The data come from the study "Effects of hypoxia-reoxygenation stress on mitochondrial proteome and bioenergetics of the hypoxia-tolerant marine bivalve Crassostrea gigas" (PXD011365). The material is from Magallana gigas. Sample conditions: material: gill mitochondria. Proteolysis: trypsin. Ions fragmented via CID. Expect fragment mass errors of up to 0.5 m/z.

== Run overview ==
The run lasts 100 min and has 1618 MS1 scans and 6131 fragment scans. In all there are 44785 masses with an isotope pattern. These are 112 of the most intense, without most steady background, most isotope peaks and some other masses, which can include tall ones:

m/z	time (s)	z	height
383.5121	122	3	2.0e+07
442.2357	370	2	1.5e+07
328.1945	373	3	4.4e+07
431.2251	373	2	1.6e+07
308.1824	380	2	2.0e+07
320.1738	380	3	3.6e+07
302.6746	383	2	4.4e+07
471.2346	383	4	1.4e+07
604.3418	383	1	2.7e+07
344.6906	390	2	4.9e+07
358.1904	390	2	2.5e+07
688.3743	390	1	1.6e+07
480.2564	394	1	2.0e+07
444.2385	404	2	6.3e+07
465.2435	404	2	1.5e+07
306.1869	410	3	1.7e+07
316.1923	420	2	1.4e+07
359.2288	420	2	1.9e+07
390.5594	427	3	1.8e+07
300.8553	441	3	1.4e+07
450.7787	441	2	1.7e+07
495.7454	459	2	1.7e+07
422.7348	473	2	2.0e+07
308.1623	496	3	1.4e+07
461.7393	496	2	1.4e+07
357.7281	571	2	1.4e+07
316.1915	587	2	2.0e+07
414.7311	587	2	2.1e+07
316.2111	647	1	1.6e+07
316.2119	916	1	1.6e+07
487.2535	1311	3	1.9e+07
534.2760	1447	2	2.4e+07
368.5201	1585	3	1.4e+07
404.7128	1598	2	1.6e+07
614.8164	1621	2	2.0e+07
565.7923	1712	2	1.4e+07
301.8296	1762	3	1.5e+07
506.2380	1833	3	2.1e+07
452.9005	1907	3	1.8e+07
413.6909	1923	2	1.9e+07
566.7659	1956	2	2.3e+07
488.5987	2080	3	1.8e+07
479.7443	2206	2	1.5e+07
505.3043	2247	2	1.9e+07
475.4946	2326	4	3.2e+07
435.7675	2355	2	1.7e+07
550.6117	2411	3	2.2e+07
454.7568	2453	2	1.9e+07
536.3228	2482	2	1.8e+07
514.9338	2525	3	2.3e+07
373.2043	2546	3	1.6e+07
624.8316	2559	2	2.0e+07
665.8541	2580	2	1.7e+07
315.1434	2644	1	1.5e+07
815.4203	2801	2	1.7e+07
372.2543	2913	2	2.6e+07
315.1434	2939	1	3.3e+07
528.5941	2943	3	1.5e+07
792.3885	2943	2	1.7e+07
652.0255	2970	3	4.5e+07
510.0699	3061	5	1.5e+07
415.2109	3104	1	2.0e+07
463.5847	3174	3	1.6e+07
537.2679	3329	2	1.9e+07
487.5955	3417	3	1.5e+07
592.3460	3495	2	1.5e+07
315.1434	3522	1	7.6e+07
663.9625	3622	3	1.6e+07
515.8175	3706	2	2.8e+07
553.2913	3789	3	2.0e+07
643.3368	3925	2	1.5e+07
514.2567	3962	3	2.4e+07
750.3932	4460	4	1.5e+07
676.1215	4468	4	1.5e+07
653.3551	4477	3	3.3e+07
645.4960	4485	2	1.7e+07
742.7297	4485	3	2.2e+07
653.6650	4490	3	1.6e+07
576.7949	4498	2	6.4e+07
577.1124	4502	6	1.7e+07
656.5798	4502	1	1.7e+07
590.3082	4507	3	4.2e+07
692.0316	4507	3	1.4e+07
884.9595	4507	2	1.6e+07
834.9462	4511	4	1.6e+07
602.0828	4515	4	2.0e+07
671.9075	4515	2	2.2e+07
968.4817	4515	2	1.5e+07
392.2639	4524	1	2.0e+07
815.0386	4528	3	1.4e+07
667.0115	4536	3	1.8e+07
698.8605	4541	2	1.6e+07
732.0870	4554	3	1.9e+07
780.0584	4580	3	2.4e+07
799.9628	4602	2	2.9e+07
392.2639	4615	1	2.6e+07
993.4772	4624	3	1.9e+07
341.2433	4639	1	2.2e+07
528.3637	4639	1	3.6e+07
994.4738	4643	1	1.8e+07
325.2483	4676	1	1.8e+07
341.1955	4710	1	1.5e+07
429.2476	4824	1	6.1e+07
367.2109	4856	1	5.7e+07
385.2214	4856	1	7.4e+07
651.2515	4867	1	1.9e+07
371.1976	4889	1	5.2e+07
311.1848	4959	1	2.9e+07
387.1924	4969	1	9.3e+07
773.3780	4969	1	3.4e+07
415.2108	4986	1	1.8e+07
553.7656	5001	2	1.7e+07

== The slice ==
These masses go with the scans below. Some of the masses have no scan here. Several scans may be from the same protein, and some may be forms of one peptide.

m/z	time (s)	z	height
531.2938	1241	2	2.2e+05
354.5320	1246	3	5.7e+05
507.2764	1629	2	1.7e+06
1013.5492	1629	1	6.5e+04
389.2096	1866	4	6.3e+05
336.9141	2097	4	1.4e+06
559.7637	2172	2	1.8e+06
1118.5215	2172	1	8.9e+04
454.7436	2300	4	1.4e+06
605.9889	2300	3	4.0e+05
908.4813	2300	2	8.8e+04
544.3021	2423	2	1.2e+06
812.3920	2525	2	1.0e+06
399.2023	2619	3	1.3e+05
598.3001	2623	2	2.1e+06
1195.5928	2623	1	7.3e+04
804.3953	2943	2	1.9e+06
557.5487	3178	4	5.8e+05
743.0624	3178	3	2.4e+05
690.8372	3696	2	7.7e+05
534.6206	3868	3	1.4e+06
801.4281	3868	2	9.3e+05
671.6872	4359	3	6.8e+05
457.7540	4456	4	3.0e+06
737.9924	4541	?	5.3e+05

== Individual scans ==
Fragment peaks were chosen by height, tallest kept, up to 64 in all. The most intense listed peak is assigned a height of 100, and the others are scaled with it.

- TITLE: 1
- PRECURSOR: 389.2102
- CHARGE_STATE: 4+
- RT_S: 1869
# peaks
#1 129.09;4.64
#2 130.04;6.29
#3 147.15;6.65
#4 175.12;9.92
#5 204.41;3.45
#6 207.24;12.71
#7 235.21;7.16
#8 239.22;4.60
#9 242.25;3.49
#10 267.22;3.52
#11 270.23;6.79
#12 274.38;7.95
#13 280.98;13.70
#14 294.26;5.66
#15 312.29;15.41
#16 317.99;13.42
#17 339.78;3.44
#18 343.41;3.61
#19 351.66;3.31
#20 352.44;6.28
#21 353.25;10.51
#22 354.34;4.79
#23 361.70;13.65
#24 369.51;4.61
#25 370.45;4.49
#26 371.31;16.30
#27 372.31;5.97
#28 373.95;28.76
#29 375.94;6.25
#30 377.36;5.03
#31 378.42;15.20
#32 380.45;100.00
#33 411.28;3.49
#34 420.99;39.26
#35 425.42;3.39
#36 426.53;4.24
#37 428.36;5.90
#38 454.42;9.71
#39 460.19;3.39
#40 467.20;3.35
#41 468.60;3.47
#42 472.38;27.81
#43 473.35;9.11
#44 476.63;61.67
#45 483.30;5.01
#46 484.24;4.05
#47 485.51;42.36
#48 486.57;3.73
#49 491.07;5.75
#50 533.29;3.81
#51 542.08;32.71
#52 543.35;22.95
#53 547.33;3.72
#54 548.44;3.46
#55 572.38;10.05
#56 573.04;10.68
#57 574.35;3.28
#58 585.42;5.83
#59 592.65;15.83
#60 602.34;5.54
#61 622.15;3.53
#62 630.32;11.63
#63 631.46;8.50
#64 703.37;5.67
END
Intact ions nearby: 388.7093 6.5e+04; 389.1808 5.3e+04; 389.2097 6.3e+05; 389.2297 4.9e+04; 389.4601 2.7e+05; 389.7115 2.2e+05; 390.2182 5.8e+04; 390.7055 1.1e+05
Fragment matches: 175.12 [y1]; 312.29 [y2]; 411.28 [y3]; 574.35 [y4]; 703.37 [y5]; 420.99 [y6^2]; 280.98 [y6^3]; 485.51 [y7^2]; 542.08 [y8^2]; 361.70 [y8^3]; 592.65 [y9^2]; 270.23 [b2]; 371.31 [b3]; 472.38 [b4]; 585.42 [b5]; 572.38 [b9^2]; 353.25 [b3-H2O]; 454.42 [b4-H2O]; 242.25 [a2]; 473.35 [b4 isotope]
Peptide call: RITTIEHEYVHR (near certain)
Source protein: Coiled-coil domain-containing protein 170 (A0A8W8I947, Magallana gigas)

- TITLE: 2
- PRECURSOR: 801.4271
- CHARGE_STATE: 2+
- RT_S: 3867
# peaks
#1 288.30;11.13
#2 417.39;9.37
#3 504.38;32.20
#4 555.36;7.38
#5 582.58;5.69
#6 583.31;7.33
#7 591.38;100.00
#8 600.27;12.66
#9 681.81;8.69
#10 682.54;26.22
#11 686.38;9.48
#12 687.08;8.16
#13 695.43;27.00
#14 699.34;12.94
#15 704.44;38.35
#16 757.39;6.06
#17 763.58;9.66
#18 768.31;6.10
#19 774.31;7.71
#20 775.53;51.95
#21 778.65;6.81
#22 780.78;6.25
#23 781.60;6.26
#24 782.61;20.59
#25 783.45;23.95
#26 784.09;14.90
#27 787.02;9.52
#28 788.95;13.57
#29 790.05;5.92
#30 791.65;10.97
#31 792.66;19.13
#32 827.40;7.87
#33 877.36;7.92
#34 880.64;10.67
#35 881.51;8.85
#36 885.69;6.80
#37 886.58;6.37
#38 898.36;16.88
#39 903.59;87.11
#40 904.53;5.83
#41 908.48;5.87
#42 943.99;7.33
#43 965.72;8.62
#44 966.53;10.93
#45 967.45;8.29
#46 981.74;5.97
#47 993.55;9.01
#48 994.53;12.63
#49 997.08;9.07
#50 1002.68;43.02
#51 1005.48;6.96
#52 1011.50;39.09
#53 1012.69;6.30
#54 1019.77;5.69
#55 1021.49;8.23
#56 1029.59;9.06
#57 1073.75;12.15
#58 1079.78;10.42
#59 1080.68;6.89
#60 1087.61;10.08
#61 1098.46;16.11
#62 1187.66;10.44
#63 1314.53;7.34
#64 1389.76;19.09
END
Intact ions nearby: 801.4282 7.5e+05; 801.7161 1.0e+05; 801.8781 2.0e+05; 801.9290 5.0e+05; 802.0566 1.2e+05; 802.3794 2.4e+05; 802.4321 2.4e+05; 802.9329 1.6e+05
Fragment matches: 288.30 [y2]; 417.39 [y3]; 504.38 [y4]; 591.38 [y5]; 704.44 [y6]; 775.53 [y7]; 903.59 [y8]; 1002.68 [y9]; 1073.75 [y10]; 1187.66 [y11]; 1389.76 [y13]; 695.43 [y13^2]; 600.27 [b6]; 699.34 [b7]; 827.40 [b8]; 898.36 [b9]; 1011.50 [b10]; 1098.46 [b11]; 1314.53 [b13]; 757.39 [y7-H2O]; 885.69 [y8-H2O]; 583.31 [b6-NH3]; 682.54 [b7-NH3]; 880.64 [b9-H2O]; 993.55 [b10-H2O]; 994.53 [b10-NH3]; 686.38 [y6-H2O or y13-H2O^2]; 792.66 [precursor-H2O^2]; 904.53 [y8 isotope]; 1012.69 [b10 isotope]
Peptide call: LVSDNAVQALSSELR (near certain)
Source protein: Coiled-coil domain-containing protein 170 (A0A8W8I947, Magallana gigas)

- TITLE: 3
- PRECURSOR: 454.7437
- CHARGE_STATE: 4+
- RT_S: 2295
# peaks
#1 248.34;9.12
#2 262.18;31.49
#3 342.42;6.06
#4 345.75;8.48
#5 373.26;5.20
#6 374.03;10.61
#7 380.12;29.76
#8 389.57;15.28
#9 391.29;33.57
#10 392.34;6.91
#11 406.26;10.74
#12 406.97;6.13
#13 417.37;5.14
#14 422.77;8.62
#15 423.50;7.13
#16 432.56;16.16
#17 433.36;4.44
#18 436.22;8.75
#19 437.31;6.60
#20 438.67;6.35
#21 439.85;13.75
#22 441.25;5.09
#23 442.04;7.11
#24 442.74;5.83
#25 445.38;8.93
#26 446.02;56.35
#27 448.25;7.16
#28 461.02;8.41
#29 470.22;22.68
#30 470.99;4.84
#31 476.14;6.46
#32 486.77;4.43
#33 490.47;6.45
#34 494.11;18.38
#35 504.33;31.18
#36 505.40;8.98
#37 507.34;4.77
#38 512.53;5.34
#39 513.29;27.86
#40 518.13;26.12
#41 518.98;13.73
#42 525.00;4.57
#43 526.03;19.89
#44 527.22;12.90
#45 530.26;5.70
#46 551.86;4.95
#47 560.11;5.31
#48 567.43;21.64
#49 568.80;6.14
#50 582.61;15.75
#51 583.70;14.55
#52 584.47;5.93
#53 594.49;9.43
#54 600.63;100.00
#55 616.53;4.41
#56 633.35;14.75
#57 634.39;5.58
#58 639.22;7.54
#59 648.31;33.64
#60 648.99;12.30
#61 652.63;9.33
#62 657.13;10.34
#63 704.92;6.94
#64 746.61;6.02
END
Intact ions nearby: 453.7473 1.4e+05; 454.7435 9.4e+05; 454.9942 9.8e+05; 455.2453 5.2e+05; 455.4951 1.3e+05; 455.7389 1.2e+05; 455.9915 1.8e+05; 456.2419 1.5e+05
Fragment matches: 262.18 [y2]; 391.29 [y3]; 504.33 [y4]; 633.35 [y5]; 551.86 [y9^2]; 652.63 [y11^2]; 513.29 [b4]; 657.13 [b11^2]; 373.26 [y3-H2O]; 406.26 [b7-H2O^2 or y10^3]; 392.34 [y3 isotope]; 505.40 [y4 isotope]; 634.39 [y5 isotope]
Peptide call: QIRDSNDKILELESR (near certain)
Source protein: Coiled-coil domain-containing protein 170 (A0A8W8I947, Magallana gigas)

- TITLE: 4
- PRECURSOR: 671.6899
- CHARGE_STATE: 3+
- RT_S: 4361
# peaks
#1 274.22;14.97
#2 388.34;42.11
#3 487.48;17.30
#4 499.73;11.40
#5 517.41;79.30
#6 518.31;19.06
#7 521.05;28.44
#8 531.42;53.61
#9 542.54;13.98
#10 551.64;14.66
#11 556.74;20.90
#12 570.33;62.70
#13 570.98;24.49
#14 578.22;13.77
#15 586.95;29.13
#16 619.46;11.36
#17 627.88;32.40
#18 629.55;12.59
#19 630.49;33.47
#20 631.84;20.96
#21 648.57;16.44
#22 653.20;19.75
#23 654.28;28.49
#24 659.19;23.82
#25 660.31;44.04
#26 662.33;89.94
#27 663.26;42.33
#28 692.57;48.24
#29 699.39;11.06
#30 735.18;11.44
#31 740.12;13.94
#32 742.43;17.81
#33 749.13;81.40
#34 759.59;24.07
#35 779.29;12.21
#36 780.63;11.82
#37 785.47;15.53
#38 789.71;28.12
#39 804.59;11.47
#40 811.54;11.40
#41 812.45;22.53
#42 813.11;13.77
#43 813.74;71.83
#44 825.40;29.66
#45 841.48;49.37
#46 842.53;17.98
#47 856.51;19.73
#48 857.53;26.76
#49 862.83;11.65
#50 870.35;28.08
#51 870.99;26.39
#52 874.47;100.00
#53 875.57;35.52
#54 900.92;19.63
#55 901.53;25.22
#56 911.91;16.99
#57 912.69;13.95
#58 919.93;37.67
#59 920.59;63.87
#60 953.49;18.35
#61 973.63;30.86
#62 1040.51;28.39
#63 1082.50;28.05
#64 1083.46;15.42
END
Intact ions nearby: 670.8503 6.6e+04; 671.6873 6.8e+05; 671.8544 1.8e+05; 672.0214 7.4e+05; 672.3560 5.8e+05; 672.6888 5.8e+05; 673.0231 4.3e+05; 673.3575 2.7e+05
Fragment matches: 274.22 [y2]; 388.34 [y3]; 517.41 [y4]; 630.49 [y5]; 759.59 [y6]; 874.47 [y7]; 973.63 [y8]; 487.48 [y8^2]; 551.64 [y9^2]; 586.95 [y10^2]; 629.55 [b5]; 841.48 [b7]; 521.05 [b9^2]; 570.33 [b10^2]; 627.88 [b11^2]; 692.57 [b12^2]; 749.13 [b13^2]; 813.74 [b14^2]; 919.93 [b16^2]; 856.51 [y7-H2O]; 857.53 [y7-NH3]; 740.12 [b13-H2O^2]; 804.59 [b14-H2O^2]; 742.43 [b6 or y6-NH3]; 518.31 [y4 isotope]; 842.53 [b7 isotope]; 875.57 [y7 isotope]
Peptide call: KEIEELVAQVDELENVR (near certain)
Source protein: Coiled-coil domain-containing protein 170 (A0A8W8I947, Magallana gigas)

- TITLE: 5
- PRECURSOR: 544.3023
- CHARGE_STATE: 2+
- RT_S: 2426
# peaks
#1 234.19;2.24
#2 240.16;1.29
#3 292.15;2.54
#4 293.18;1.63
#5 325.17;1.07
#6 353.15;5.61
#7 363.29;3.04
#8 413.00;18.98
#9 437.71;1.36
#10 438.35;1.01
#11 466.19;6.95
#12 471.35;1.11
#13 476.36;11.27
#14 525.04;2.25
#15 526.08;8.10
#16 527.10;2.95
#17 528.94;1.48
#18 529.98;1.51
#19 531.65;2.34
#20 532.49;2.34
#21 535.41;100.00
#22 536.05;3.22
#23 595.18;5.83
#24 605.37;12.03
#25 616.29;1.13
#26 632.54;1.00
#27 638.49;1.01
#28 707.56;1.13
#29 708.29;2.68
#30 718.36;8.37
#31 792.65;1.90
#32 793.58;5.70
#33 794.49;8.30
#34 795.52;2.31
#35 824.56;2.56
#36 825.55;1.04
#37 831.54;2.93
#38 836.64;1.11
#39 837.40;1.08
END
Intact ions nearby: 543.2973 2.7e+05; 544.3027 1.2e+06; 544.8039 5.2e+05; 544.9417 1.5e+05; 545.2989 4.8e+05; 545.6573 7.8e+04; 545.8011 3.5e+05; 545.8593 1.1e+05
Fragment matches: 234.19 [y2]; 363.29 [y3]; 476.36 [y4]; 605.37 [y5]; 718.36 [y6]; 831.54 [y7]; 353.15 [b3-NH3]; 535.41 [precursor-H2O^2]
Peptide call: QQILELESK (near certain)
Source protein: Coiled-coil domain-containing protein 170 (A0A8W8I947, Magallana gigas)

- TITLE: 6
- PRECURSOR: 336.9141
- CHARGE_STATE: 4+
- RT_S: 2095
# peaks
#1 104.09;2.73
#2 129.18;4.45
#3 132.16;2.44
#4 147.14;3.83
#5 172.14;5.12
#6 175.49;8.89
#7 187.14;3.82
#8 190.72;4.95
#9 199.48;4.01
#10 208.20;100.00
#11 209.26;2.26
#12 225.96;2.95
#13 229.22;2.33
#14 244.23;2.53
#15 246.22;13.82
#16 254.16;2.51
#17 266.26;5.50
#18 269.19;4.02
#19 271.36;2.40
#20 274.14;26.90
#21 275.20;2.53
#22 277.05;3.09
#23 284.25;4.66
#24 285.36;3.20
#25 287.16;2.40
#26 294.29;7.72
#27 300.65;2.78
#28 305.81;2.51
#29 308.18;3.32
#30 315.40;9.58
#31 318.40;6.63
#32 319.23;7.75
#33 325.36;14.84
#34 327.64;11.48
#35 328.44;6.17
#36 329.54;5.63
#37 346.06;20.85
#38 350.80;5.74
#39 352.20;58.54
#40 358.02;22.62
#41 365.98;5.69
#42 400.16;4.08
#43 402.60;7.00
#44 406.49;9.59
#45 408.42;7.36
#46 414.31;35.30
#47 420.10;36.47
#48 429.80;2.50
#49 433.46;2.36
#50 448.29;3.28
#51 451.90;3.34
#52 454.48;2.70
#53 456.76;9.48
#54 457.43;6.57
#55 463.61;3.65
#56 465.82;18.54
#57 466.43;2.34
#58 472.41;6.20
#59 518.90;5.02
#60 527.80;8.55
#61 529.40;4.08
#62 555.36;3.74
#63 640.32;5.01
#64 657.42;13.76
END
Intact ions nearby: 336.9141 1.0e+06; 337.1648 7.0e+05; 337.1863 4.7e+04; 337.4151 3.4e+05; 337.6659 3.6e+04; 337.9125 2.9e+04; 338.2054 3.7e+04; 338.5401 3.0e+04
Fragment matches: 147.14 [y1]; 284.25 [y2]; 208.20 [y3^2]; 315.40 [y8^3]; 358.02 [y9^3]; 420.10 [y10^3]; 274.14 [b2]; 465.82 [b8^2]; 456.76 [b8-H2O^2]; 246.22 [a2]; 104.09 [M immonium]
Peptide call: SWQDKIGDMHK (near certain)
Source protein: Xaa-Pro aminopeptidase 1 (A0A8W8J6N4, Magallana gigas)

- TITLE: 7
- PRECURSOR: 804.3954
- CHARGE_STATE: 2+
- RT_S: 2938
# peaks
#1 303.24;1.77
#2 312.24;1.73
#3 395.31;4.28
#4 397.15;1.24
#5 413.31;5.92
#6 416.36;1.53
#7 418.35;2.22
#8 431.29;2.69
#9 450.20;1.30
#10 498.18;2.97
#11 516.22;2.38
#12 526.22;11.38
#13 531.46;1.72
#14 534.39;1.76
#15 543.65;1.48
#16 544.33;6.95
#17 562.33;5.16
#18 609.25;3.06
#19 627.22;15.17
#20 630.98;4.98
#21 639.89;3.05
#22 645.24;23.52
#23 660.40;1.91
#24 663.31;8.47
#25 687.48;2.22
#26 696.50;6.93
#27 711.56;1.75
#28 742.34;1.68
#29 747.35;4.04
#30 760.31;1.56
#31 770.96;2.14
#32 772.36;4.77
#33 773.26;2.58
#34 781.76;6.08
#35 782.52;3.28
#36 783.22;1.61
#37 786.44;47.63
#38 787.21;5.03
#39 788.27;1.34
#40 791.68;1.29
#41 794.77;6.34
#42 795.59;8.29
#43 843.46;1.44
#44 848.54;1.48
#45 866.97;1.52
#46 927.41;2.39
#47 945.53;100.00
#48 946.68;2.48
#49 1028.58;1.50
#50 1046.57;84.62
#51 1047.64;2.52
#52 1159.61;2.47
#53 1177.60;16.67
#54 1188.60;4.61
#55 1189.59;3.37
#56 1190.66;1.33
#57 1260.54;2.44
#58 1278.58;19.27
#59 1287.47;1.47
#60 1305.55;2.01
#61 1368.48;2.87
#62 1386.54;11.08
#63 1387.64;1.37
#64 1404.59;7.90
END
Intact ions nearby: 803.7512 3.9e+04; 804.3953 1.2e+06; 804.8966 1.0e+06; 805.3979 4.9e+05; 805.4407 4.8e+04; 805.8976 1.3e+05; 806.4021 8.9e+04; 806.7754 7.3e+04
Fragment matches: 303.24 [y3]; 660.40 [y6]; 747.35 [y7]; 945.53 [y9]; 1046.57 [y10]; 1177.60 [y11]; 1278.58 [y12]; 639.89 [y12^2]; 696.50 [y13^2]; 431.29 [b4]; 562.33 [b5]; 663.31 [b6]; 1305.55 [b12]; 1404.59 [b13]; 927.41 [y9-H2O]; 1028.58 [y10-H2O]; 1159.61 [y11-H2O]; 1260.54 [y12-H2O]; 413.31 [b4-H2O]; 544.33 [b5-H2O]; 645.24 [b6-H2O]; 742.34 [b7-H2O]; 1386.54 [b13-H2O]; 795.59 [precursor-H2O^2]; 946.68 [y9 isotope]; 1047.64 [y10 isotope]; 1387.64 [b13-H2O isotope]
Peptide call: ESITMTPTSEDLVGK (near certain)
Source protein: Xaa-Pro aminopeptidase 1 (A0A8W8J6N4, Magallana gigas)

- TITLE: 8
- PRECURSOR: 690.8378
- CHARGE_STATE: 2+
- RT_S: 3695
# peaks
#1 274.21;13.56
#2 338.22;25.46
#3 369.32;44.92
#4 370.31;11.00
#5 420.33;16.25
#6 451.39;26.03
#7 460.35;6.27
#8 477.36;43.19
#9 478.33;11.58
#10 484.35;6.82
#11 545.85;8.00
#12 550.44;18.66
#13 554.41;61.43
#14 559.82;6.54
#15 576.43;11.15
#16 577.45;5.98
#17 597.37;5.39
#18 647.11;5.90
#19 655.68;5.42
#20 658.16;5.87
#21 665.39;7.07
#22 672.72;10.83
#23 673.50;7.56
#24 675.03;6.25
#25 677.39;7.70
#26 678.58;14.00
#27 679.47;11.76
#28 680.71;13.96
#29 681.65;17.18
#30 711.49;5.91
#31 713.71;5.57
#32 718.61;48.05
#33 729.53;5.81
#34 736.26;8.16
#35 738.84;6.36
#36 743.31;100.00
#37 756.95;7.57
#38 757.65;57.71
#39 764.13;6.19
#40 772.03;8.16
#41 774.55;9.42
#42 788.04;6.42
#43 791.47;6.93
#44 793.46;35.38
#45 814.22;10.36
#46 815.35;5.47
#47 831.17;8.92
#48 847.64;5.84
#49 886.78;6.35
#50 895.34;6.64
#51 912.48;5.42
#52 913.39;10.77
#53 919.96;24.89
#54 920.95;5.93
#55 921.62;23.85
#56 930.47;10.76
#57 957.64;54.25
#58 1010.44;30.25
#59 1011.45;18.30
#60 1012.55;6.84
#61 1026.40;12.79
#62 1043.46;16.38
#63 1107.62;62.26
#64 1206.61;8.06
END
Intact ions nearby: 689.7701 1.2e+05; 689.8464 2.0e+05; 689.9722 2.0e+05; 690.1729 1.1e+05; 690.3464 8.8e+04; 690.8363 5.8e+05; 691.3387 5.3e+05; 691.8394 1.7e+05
Fragment matches: 338.22 [y2]; 451.39 [y3]; 550.44 [y4]; 679.47 [y5]; 793.46 [y6]; 921.62 [y7]; 1107.62 [y8]; 554.41 [y8^2]; 274.21 [b2]; 460.35 [b3]; 930.47 [b7]; 1043.46 [b8]; 1206.61 [b9]; 912.48 [b7-H2O]; 913.39 [b7-NH3]
Peptide call: SWWQNEVIYR (near certain)
Source protein: Neutral and basic amino acid transport protein rBAT (CGI_10008705, K1PSG6, Magallana gigas)

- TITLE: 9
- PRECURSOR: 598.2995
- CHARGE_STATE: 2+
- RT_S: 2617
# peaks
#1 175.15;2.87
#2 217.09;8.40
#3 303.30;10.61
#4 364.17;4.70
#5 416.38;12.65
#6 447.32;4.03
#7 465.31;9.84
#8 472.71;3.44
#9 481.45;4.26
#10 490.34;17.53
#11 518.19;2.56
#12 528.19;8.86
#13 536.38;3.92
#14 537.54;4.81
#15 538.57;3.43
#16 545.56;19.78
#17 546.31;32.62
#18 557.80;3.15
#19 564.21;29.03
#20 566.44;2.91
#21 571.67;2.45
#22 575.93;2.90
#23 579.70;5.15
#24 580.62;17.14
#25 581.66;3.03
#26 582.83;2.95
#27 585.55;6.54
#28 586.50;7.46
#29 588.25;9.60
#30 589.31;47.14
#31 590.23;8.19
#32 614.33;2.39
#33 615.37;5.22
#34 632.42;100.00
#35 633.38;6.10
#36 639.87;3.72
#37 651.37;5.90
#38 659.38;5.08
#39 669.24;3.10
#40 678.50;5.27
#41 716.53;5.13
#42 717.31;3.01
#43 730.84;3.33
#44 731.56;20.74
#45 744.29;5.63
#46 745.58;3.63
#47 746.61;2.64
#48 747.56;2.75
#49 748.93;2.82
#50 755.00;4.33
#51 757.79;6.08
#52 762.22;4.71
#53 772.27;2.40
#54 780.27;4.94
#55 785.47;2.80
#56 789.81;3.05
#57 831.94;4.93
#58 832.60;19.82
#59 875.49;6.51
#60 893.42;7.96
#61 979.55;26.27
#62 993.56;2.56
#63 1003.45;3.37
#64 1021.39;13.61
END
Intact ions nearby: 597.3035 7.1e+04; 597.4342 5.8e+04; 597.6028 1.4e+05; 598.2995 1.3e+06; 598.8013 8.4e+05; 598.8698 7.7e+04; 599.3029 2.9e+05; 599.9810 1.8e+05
Fragment matches: 175.15 [y1]; 303.30 [y2]; 416.38 [y3]; 545.56 [y4]; 632.42 [y5]; 731.56 [y6]; 832.60 [y7]; 979.55 [y8]; 490.34 [y8^2]; 217.09 [b2]; 364.17 [b3]; 465.31 [b4]; 564.21 [b5]; 651.37 [b6]; 893.42 [b8]; 1021.39 [b9]; 614.33 [y5-H2O]; 615.37 [y5-NH3]; 447.32 [b4-H2O]; 546.31 [b5-H2O]; 875.49 [b8-H2O]; 536.38 [a5]; 589.31 [precursor-H2O^2]
Peptide call: SEFTVSELQR (near certain)
Source protein: Coiled-coil domain-containing protein 170 (A0A8W8I947, Magallana gigas)

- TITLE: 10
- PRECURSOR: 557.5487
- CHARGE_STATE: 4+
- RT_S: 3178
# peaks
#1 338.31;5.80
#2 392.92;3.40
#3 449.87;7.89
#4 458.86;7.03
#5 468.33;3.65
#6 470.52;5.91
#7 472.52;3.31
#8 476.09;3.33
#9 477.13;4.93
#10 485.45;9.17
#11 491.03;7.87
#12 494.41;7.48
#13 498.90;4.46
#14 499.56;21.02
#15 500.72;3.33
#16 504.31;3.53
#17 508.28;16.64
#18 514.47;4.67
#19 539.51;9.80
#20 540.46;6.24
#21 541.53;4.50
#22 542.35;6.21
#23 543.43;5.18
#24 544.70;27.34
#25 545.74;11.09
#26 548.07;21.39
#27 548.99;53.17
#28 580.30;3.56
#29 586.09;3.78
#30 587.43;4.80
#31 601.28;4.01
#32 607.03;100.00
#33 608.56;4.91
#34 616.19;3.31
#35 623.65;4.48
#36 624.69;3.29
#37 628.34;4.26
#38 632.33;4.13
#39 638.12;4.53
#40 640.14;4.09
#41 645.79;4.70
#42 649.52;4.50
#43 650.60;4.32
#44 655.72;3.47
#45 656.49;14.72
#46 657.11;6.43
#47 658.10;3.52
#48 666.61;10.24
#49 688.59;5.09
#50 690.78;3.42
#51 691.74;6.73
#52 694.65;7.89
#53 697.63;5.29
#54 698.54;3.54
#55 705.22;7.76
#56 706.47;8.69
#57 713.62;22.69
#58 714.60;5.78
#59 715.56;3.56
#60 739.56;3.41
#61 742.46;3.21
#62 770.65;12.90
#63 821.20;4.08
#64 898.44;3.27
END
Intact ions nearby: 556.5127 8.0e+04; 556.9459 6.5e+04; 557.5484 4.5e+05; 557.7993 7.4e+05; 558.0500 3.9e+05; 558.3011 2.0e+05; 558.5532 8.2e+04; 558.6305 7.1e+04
Fragment matches: 739.56 [y6]; 607.03 [y10^2]; 656.49 [y11^2]; 713.62 [y12^2]; 770.65 [y13^2]; 548.07 [y14^3]; 587.43 [b5]; 508.28 [b9^2]
Peptide call: KFPVDTNNVSEEKPVPLWK (near certain)
Source protein: FYN-binding protein (CGI_10014662, K1P9T4, Magallana gigas)

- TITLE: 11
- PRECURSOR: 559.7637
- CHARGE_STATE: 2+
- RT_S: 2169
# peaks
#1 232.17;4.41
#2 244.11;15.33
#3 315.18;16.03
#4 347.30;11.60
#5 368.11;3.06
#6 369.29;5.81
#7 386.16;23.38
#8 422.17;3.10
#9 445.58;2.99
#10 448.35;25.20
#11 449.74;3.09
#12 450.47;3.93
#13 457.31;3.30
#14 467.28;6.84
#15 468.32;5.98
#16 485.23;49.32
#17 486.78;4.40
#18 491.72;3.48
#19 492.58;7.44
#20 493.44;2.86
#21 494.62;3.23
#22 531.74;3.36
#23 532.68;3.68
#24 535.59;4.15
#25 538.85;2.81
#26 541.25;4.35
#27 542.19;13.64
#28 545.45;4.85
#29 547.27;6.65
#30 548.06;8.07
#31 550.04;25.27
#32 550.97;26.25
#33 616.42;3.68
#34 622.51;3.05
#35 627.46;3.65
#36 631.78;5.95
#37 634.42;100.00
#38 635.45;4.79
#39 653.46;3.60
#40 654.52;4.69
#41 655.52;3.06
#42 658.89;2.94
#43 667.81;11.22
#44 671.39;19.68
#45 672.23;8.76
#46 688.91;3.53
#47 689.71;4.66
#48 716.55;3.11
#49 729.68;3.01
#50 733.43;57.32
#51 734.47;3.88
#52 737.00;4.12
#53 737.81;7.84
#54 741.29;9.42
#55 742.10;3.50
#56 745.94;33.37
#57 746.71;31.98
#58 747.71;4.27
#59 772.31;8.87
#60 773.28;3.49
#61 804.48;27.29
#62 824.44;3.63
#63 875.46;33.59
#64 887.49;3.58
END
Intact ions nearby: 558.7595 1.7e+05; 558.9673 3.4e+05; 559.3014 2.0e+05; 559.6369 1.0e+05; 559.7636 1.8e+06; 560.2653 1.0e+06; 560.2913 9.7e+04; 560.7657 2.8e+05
Fragment matches: 232.17 [y2]; 347.30 [y3]; 448.35 [y4]; 634.42 [y5]; 733.43 [y6]; 804.48 [y7]; 875.46 [y8]; 244.11 [b2]; 315.18 [b3]; 386.16 [b4]; 485.23 [b5]; 671.39 [b6]; 772.31 [b7]; 887.49 [b8]; 616.42 [y5-H2O]; 369.29 [b4-NH3]; 467.28 [b5-H2O]; 457.31 [a5]; 550.97 [precursor-H2O^2]; 635.45 [y5 isotope]; 672.23 [b6 isotope]; 734.47 [y6 isotope]; 773.28 [b7 isotope]
Peptide call: DQAAVWTDGR (near certain)
Source protein: Xaa-Pro aminopeptidase 1 (A0A8W8J6N4, Magallana gigas)

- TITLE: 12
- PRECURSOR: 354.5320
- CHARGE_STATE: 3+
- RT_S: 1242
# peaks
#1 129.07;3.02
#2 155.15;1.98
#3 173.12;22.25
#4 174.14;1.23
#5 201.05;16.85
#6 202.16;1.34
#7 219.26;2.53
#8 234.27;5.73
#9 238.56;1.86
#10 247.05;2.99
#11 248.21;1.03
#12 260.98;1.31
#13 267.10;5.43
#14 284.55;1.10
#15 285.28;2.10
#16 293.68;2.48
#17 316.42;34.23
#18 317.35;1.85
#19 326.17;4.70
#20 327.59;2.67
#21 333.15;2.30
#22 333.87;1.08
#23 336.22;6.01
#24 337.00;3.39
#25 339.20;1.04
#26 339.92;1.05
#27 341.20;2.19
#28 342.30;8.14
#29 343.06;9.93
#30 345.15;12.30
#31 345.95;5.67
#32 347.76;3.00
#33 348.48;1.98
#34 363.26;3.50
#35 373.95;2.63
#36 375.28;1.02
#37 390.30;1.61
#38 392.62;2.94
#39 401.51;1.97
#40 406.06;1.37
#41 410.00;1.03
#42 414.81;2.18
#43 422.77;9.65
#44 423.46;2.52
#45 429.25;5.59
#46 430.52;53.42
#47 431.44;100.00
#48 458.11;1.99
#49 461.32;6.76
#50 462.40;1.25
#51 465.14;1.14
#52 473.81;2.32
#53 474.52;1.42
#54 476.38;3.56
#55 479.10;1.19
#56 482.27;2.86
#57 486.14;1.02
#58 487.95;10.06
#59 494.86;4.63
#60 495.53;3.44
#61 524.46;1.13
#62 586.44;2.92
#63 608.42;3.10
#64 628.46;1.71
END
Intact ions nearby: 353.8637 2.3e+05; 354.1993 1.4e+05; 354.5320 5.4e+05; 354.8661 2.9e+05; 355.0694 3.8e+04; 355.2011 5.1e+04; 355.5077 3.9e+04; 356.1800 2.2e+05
Fragment matches: 234.27 [y2]; 363.26 [y3]; 476.38 [y4]; 431.44 [y7^2]; 487.95 [y8^2]; 201.05 [b2]; 586.44 [b5]; 414.81 [b7^2]; 345.15 [y3-H2O]; 173.12 [a2]
Peptide call: SLKEQLESK (near certain)
Source protein: Coiled-coil domain-containing protein 170 (A0A8W8I947, Magallana gigas)

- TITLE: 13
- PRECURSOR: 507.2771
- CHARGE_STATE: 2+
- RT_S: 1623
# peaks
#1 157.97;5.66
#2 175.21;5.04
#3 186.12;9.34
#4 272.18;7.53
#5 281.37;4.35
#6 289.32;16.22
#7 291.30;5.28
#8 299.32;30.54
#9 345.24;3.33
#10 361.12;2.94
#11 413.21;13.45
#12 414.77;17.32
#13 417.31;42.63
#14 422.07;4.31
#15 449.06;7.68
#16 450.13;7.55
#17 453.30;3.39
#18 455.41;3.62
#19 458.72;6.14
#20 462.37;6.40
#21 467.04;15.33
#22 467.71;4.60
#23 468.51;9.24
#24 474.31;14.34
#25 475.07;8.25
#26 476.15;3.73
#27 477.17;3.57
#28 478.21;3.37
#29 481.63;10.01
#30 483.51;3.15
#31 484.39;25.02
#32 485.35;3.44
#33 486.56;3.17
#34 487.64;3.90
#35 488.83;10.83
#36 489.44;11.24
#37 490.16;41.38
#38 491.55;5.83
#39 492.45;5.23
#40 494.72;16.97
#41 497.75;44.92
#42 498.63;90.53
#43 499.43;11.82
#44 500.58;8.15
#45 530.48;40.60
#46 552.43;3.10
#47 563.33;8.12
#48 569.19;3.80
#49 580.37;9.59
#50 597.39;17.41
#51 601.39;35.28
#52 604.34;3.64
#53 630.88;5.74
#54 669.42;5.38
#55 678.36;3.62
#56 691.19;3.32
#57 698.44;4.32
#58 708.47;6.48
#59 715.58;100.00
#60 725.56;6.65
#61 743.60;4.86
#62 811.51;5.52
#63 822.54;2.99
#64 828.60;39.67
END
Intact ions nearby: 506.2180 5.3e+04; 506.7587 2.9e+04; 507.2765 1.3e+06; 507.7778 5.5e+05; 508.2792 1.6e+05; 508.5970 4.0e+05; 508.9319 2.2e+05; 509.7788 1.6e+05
Fragment matches: 175.21 [y1]; 289.32 [y2]; 417.31 [y3]; 530.48 [y4]; 601.39 [y5]; 715.58 [y6]; 828.60 [y7]; 414.77 [y7^2]; 186.12 [b2]; 299.32 [b3]; 413.21 [b4]; 484.39 [b5]; 597.39 [b6]; 725.56 [b7]; 272.18 [y2-NH3]; 698.44 [y6-NH3]; 281.37 [b3-H2O]; 580.37 [b6-NH3]; 708.47 [b7-NH3]; 822.54 [b8-NH3]; 498.63 [precursor-H2O^2]; 485.35 [b5 isotope]
Peptide call: NALNAIQNR (near certain)
Source protein: Coiled-coil domain-containing protein 170 (A0A8W8I947, Magallana gigas)

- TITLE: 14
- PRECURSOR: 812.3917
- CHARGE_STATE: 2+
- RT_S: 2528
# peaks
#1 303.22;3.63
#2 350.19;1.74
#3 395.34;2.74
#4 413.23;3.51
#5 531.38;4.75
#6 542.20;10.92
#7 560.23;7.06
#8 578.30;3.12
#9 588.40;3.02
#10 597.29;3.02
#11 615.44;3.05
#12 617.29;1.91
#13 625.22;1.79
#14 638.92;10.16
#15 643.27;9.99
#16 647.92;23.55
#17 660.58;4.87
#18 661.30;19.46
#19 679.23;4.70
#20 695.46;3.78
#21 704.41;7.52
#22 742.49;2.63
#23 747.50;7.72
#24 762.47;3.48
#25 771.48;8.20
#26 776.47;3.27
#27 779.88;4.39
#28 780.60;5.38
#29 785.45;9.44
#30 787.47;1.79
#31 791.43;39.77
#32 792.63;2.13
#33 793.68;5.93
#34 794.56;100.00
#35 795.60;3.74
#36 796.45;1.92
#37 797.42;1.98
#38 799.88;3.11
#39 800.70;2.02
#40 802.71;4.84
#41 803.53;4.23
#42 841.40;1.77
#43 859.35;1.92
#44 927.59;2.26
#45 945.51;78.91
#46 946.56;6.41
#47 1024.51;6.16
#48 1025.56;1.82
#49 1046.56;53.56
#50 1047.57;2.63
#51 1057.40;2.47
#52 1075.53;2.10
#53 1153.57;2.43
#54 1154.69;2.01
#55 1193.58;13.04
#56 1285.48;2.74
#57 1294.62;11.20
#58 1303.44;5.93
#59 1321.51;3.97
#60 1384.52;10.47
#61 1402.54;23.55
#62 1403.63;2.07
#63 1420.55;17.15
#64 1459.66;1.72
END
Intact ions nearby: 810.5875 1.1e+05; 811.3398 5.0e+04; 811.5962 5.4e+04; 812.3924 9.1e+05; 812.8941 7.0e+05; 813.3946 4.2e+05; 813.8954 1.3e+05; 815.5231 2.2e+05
Relative to scan 7, the neutral mass is about 15.99 Da heavier. Shared peaks include that scan's y3, y7, y9 and y10. Moved by the same mass: that scan's b5 to 578.30, b6 to 679.23, b12 to 1321.51, b13 to 1420.55, y11 to 1193.58.
Fragment matches: 303.22 [y3]; 531.38 [y5]; 747.50 [y7]; 945.51 [y9]; 1046.56 [y10]; 1193.58 [y11]; 597.29 [y11^2]; 1294.62 [y12]; 647.92 [y12^2]; 704.41 [y13^2]; 578.30 [b5]; 679.23 [b6]; 776.47 [b7]; 1321.51 [b12]; 1420.55 [b13]; 643.27 [y6-NH3]; 927.59 [y9-H2O]; 638.92 [y12-H2O^2]; 413.23 [b4-H2O]; 560.23 [b5-H2O]; 661.30 [b6-H2O]; 859.35 [b8-H2O]; 1075.53 [b10-H2O]; 1402.54 [b13-H2O]; 1459.66 [b14-H2O]; 1047.57 [y10 isotope]; 1403.63 [b13-H2O isotope]
Peptide call: ESITM[Oxidation]TPTSEDLVGK (near certain)
Source protein: Xaa-Pro aminopeptidase 1 (A0A8W8J6N4, Magallana gigas)

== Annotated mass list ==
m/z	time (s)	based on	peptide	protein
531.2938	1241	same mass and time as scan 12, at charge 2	SLKEQLESK	Coiled-coil domain-containing protein 170 (A0A8W8I947)
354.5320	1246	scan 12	SLKEQLESK	Coiled-coil domain-containing protein 170 (A0A8W8I947)
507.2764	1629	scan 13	NALNAIQNR	Coiled-coil domain-containing protein 170 (A0A8W8I947)
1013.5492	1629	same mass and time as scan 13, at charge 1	NALNAIQNR	Coiled-coil domain-containing protein 170 (A0A8W8I947)
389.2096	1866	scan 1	RITTIEHEYVHR	Coiled-coil domain-containing protein 170 (A0A8W8I947)
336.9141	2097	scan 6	SWQDKIGDMHK	Xaa-Pro aminopeptidase 1 (A0A8W8J6N4)
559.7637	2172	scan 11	DQAAVWTDGR	Xaa-Pro aminopeptidase 1 (A0A8W8J6N4)
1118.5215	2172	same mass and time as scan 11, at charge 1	DQAAVWTDGR	Xaa-Pro aminopeptidase 1 (A0A8W8J6N4)
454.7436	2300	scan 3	QIRDSNDKILELESR	Coiled-coil domain-containing protein 170 (A0A8W8I947)
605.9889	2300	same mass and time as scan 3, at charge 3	QIRDSNDKILELESR	Coiled-coil domain-containing protein 170 (A0A8W8I947)
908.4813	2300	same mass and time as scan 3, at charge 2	QIRDSNDKILELESR	Coiled-coil domain-containing protein 170 (A0A8W8I947)
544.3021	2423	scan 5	QQILELESK	Coiled-coil domain-containing protein 170 (A0A8W8I947)
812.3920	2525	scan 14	ESITM[Oxidation]TPTSEDLVGK	Xaa-Pro aminopeptidase 1 (A0A8W8J6N4)
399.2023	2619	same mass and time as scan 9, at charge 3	SEFTVSELQR	Coiled-coil domain-containing protein 170 (A0A8W8I947)
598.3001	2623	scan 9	SEFTVSELQR	Coiled-coil domain-containing protein 170 (A0A8W8I947)
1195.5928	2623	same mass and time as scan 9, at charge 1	SEFTVSELQR	Coiled-coil domain-containing protein 170 (A0A8W8I947)
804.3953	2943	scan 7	ESITMTPTSEDLVGK	Xaa-Pro aminopeptidase 1 (A0A8W8J6N4)
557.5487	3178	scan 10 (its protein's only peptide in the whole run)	KFPVDTNNVSEEKPVPLWK	FYN-binding protein (K1P9T4) (rests on one peptide)
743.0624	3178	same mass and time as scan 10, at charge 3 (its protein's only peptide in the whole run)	KFPVDTNNVSEEKPVPLWK	FYN-binding protein (K1P9T4) (rests on one peptide)
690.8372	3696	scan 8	SWWQNEVIYR	Neutral and basic amino acid transport protein rBAT (K1PSG6)
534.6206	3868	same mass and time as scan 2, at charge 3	LVSDNAVQALSSELR	Coiled-coil domain-containing protein 170 (A0A8W8I947)
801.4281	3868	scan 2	LVSDNAVQALSSELR	Coiled-coil domain-containing protein 170 (A0A8W8I947)
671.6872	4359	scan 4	KEIEELVAQVDELENVR	Coiled-coil domain-containing protein 170 (A0A8W8I947)
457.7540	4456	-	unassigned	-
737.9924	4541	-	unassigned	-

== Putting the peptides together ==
- Scans 1, 2, 3, 4, 5, 9, 12 and 13: 8 peptides of Coiled-coil domain-containing protein 170 (A0A8W8I947, Magallana gigas). These scans cover residues 30-41, 187-195, 206-230, 557-565, 643-659, 685-699 and 703-711 of its 821 residues.
- Scans 6, 7, 11 and 14: 3 peptides of Xaa-Pro aminopeptidase 1 (A0A8W8J6N4, Magallana gigas). These scans cover residues 127-136, 200-214 and 239-249 of its 731 residues.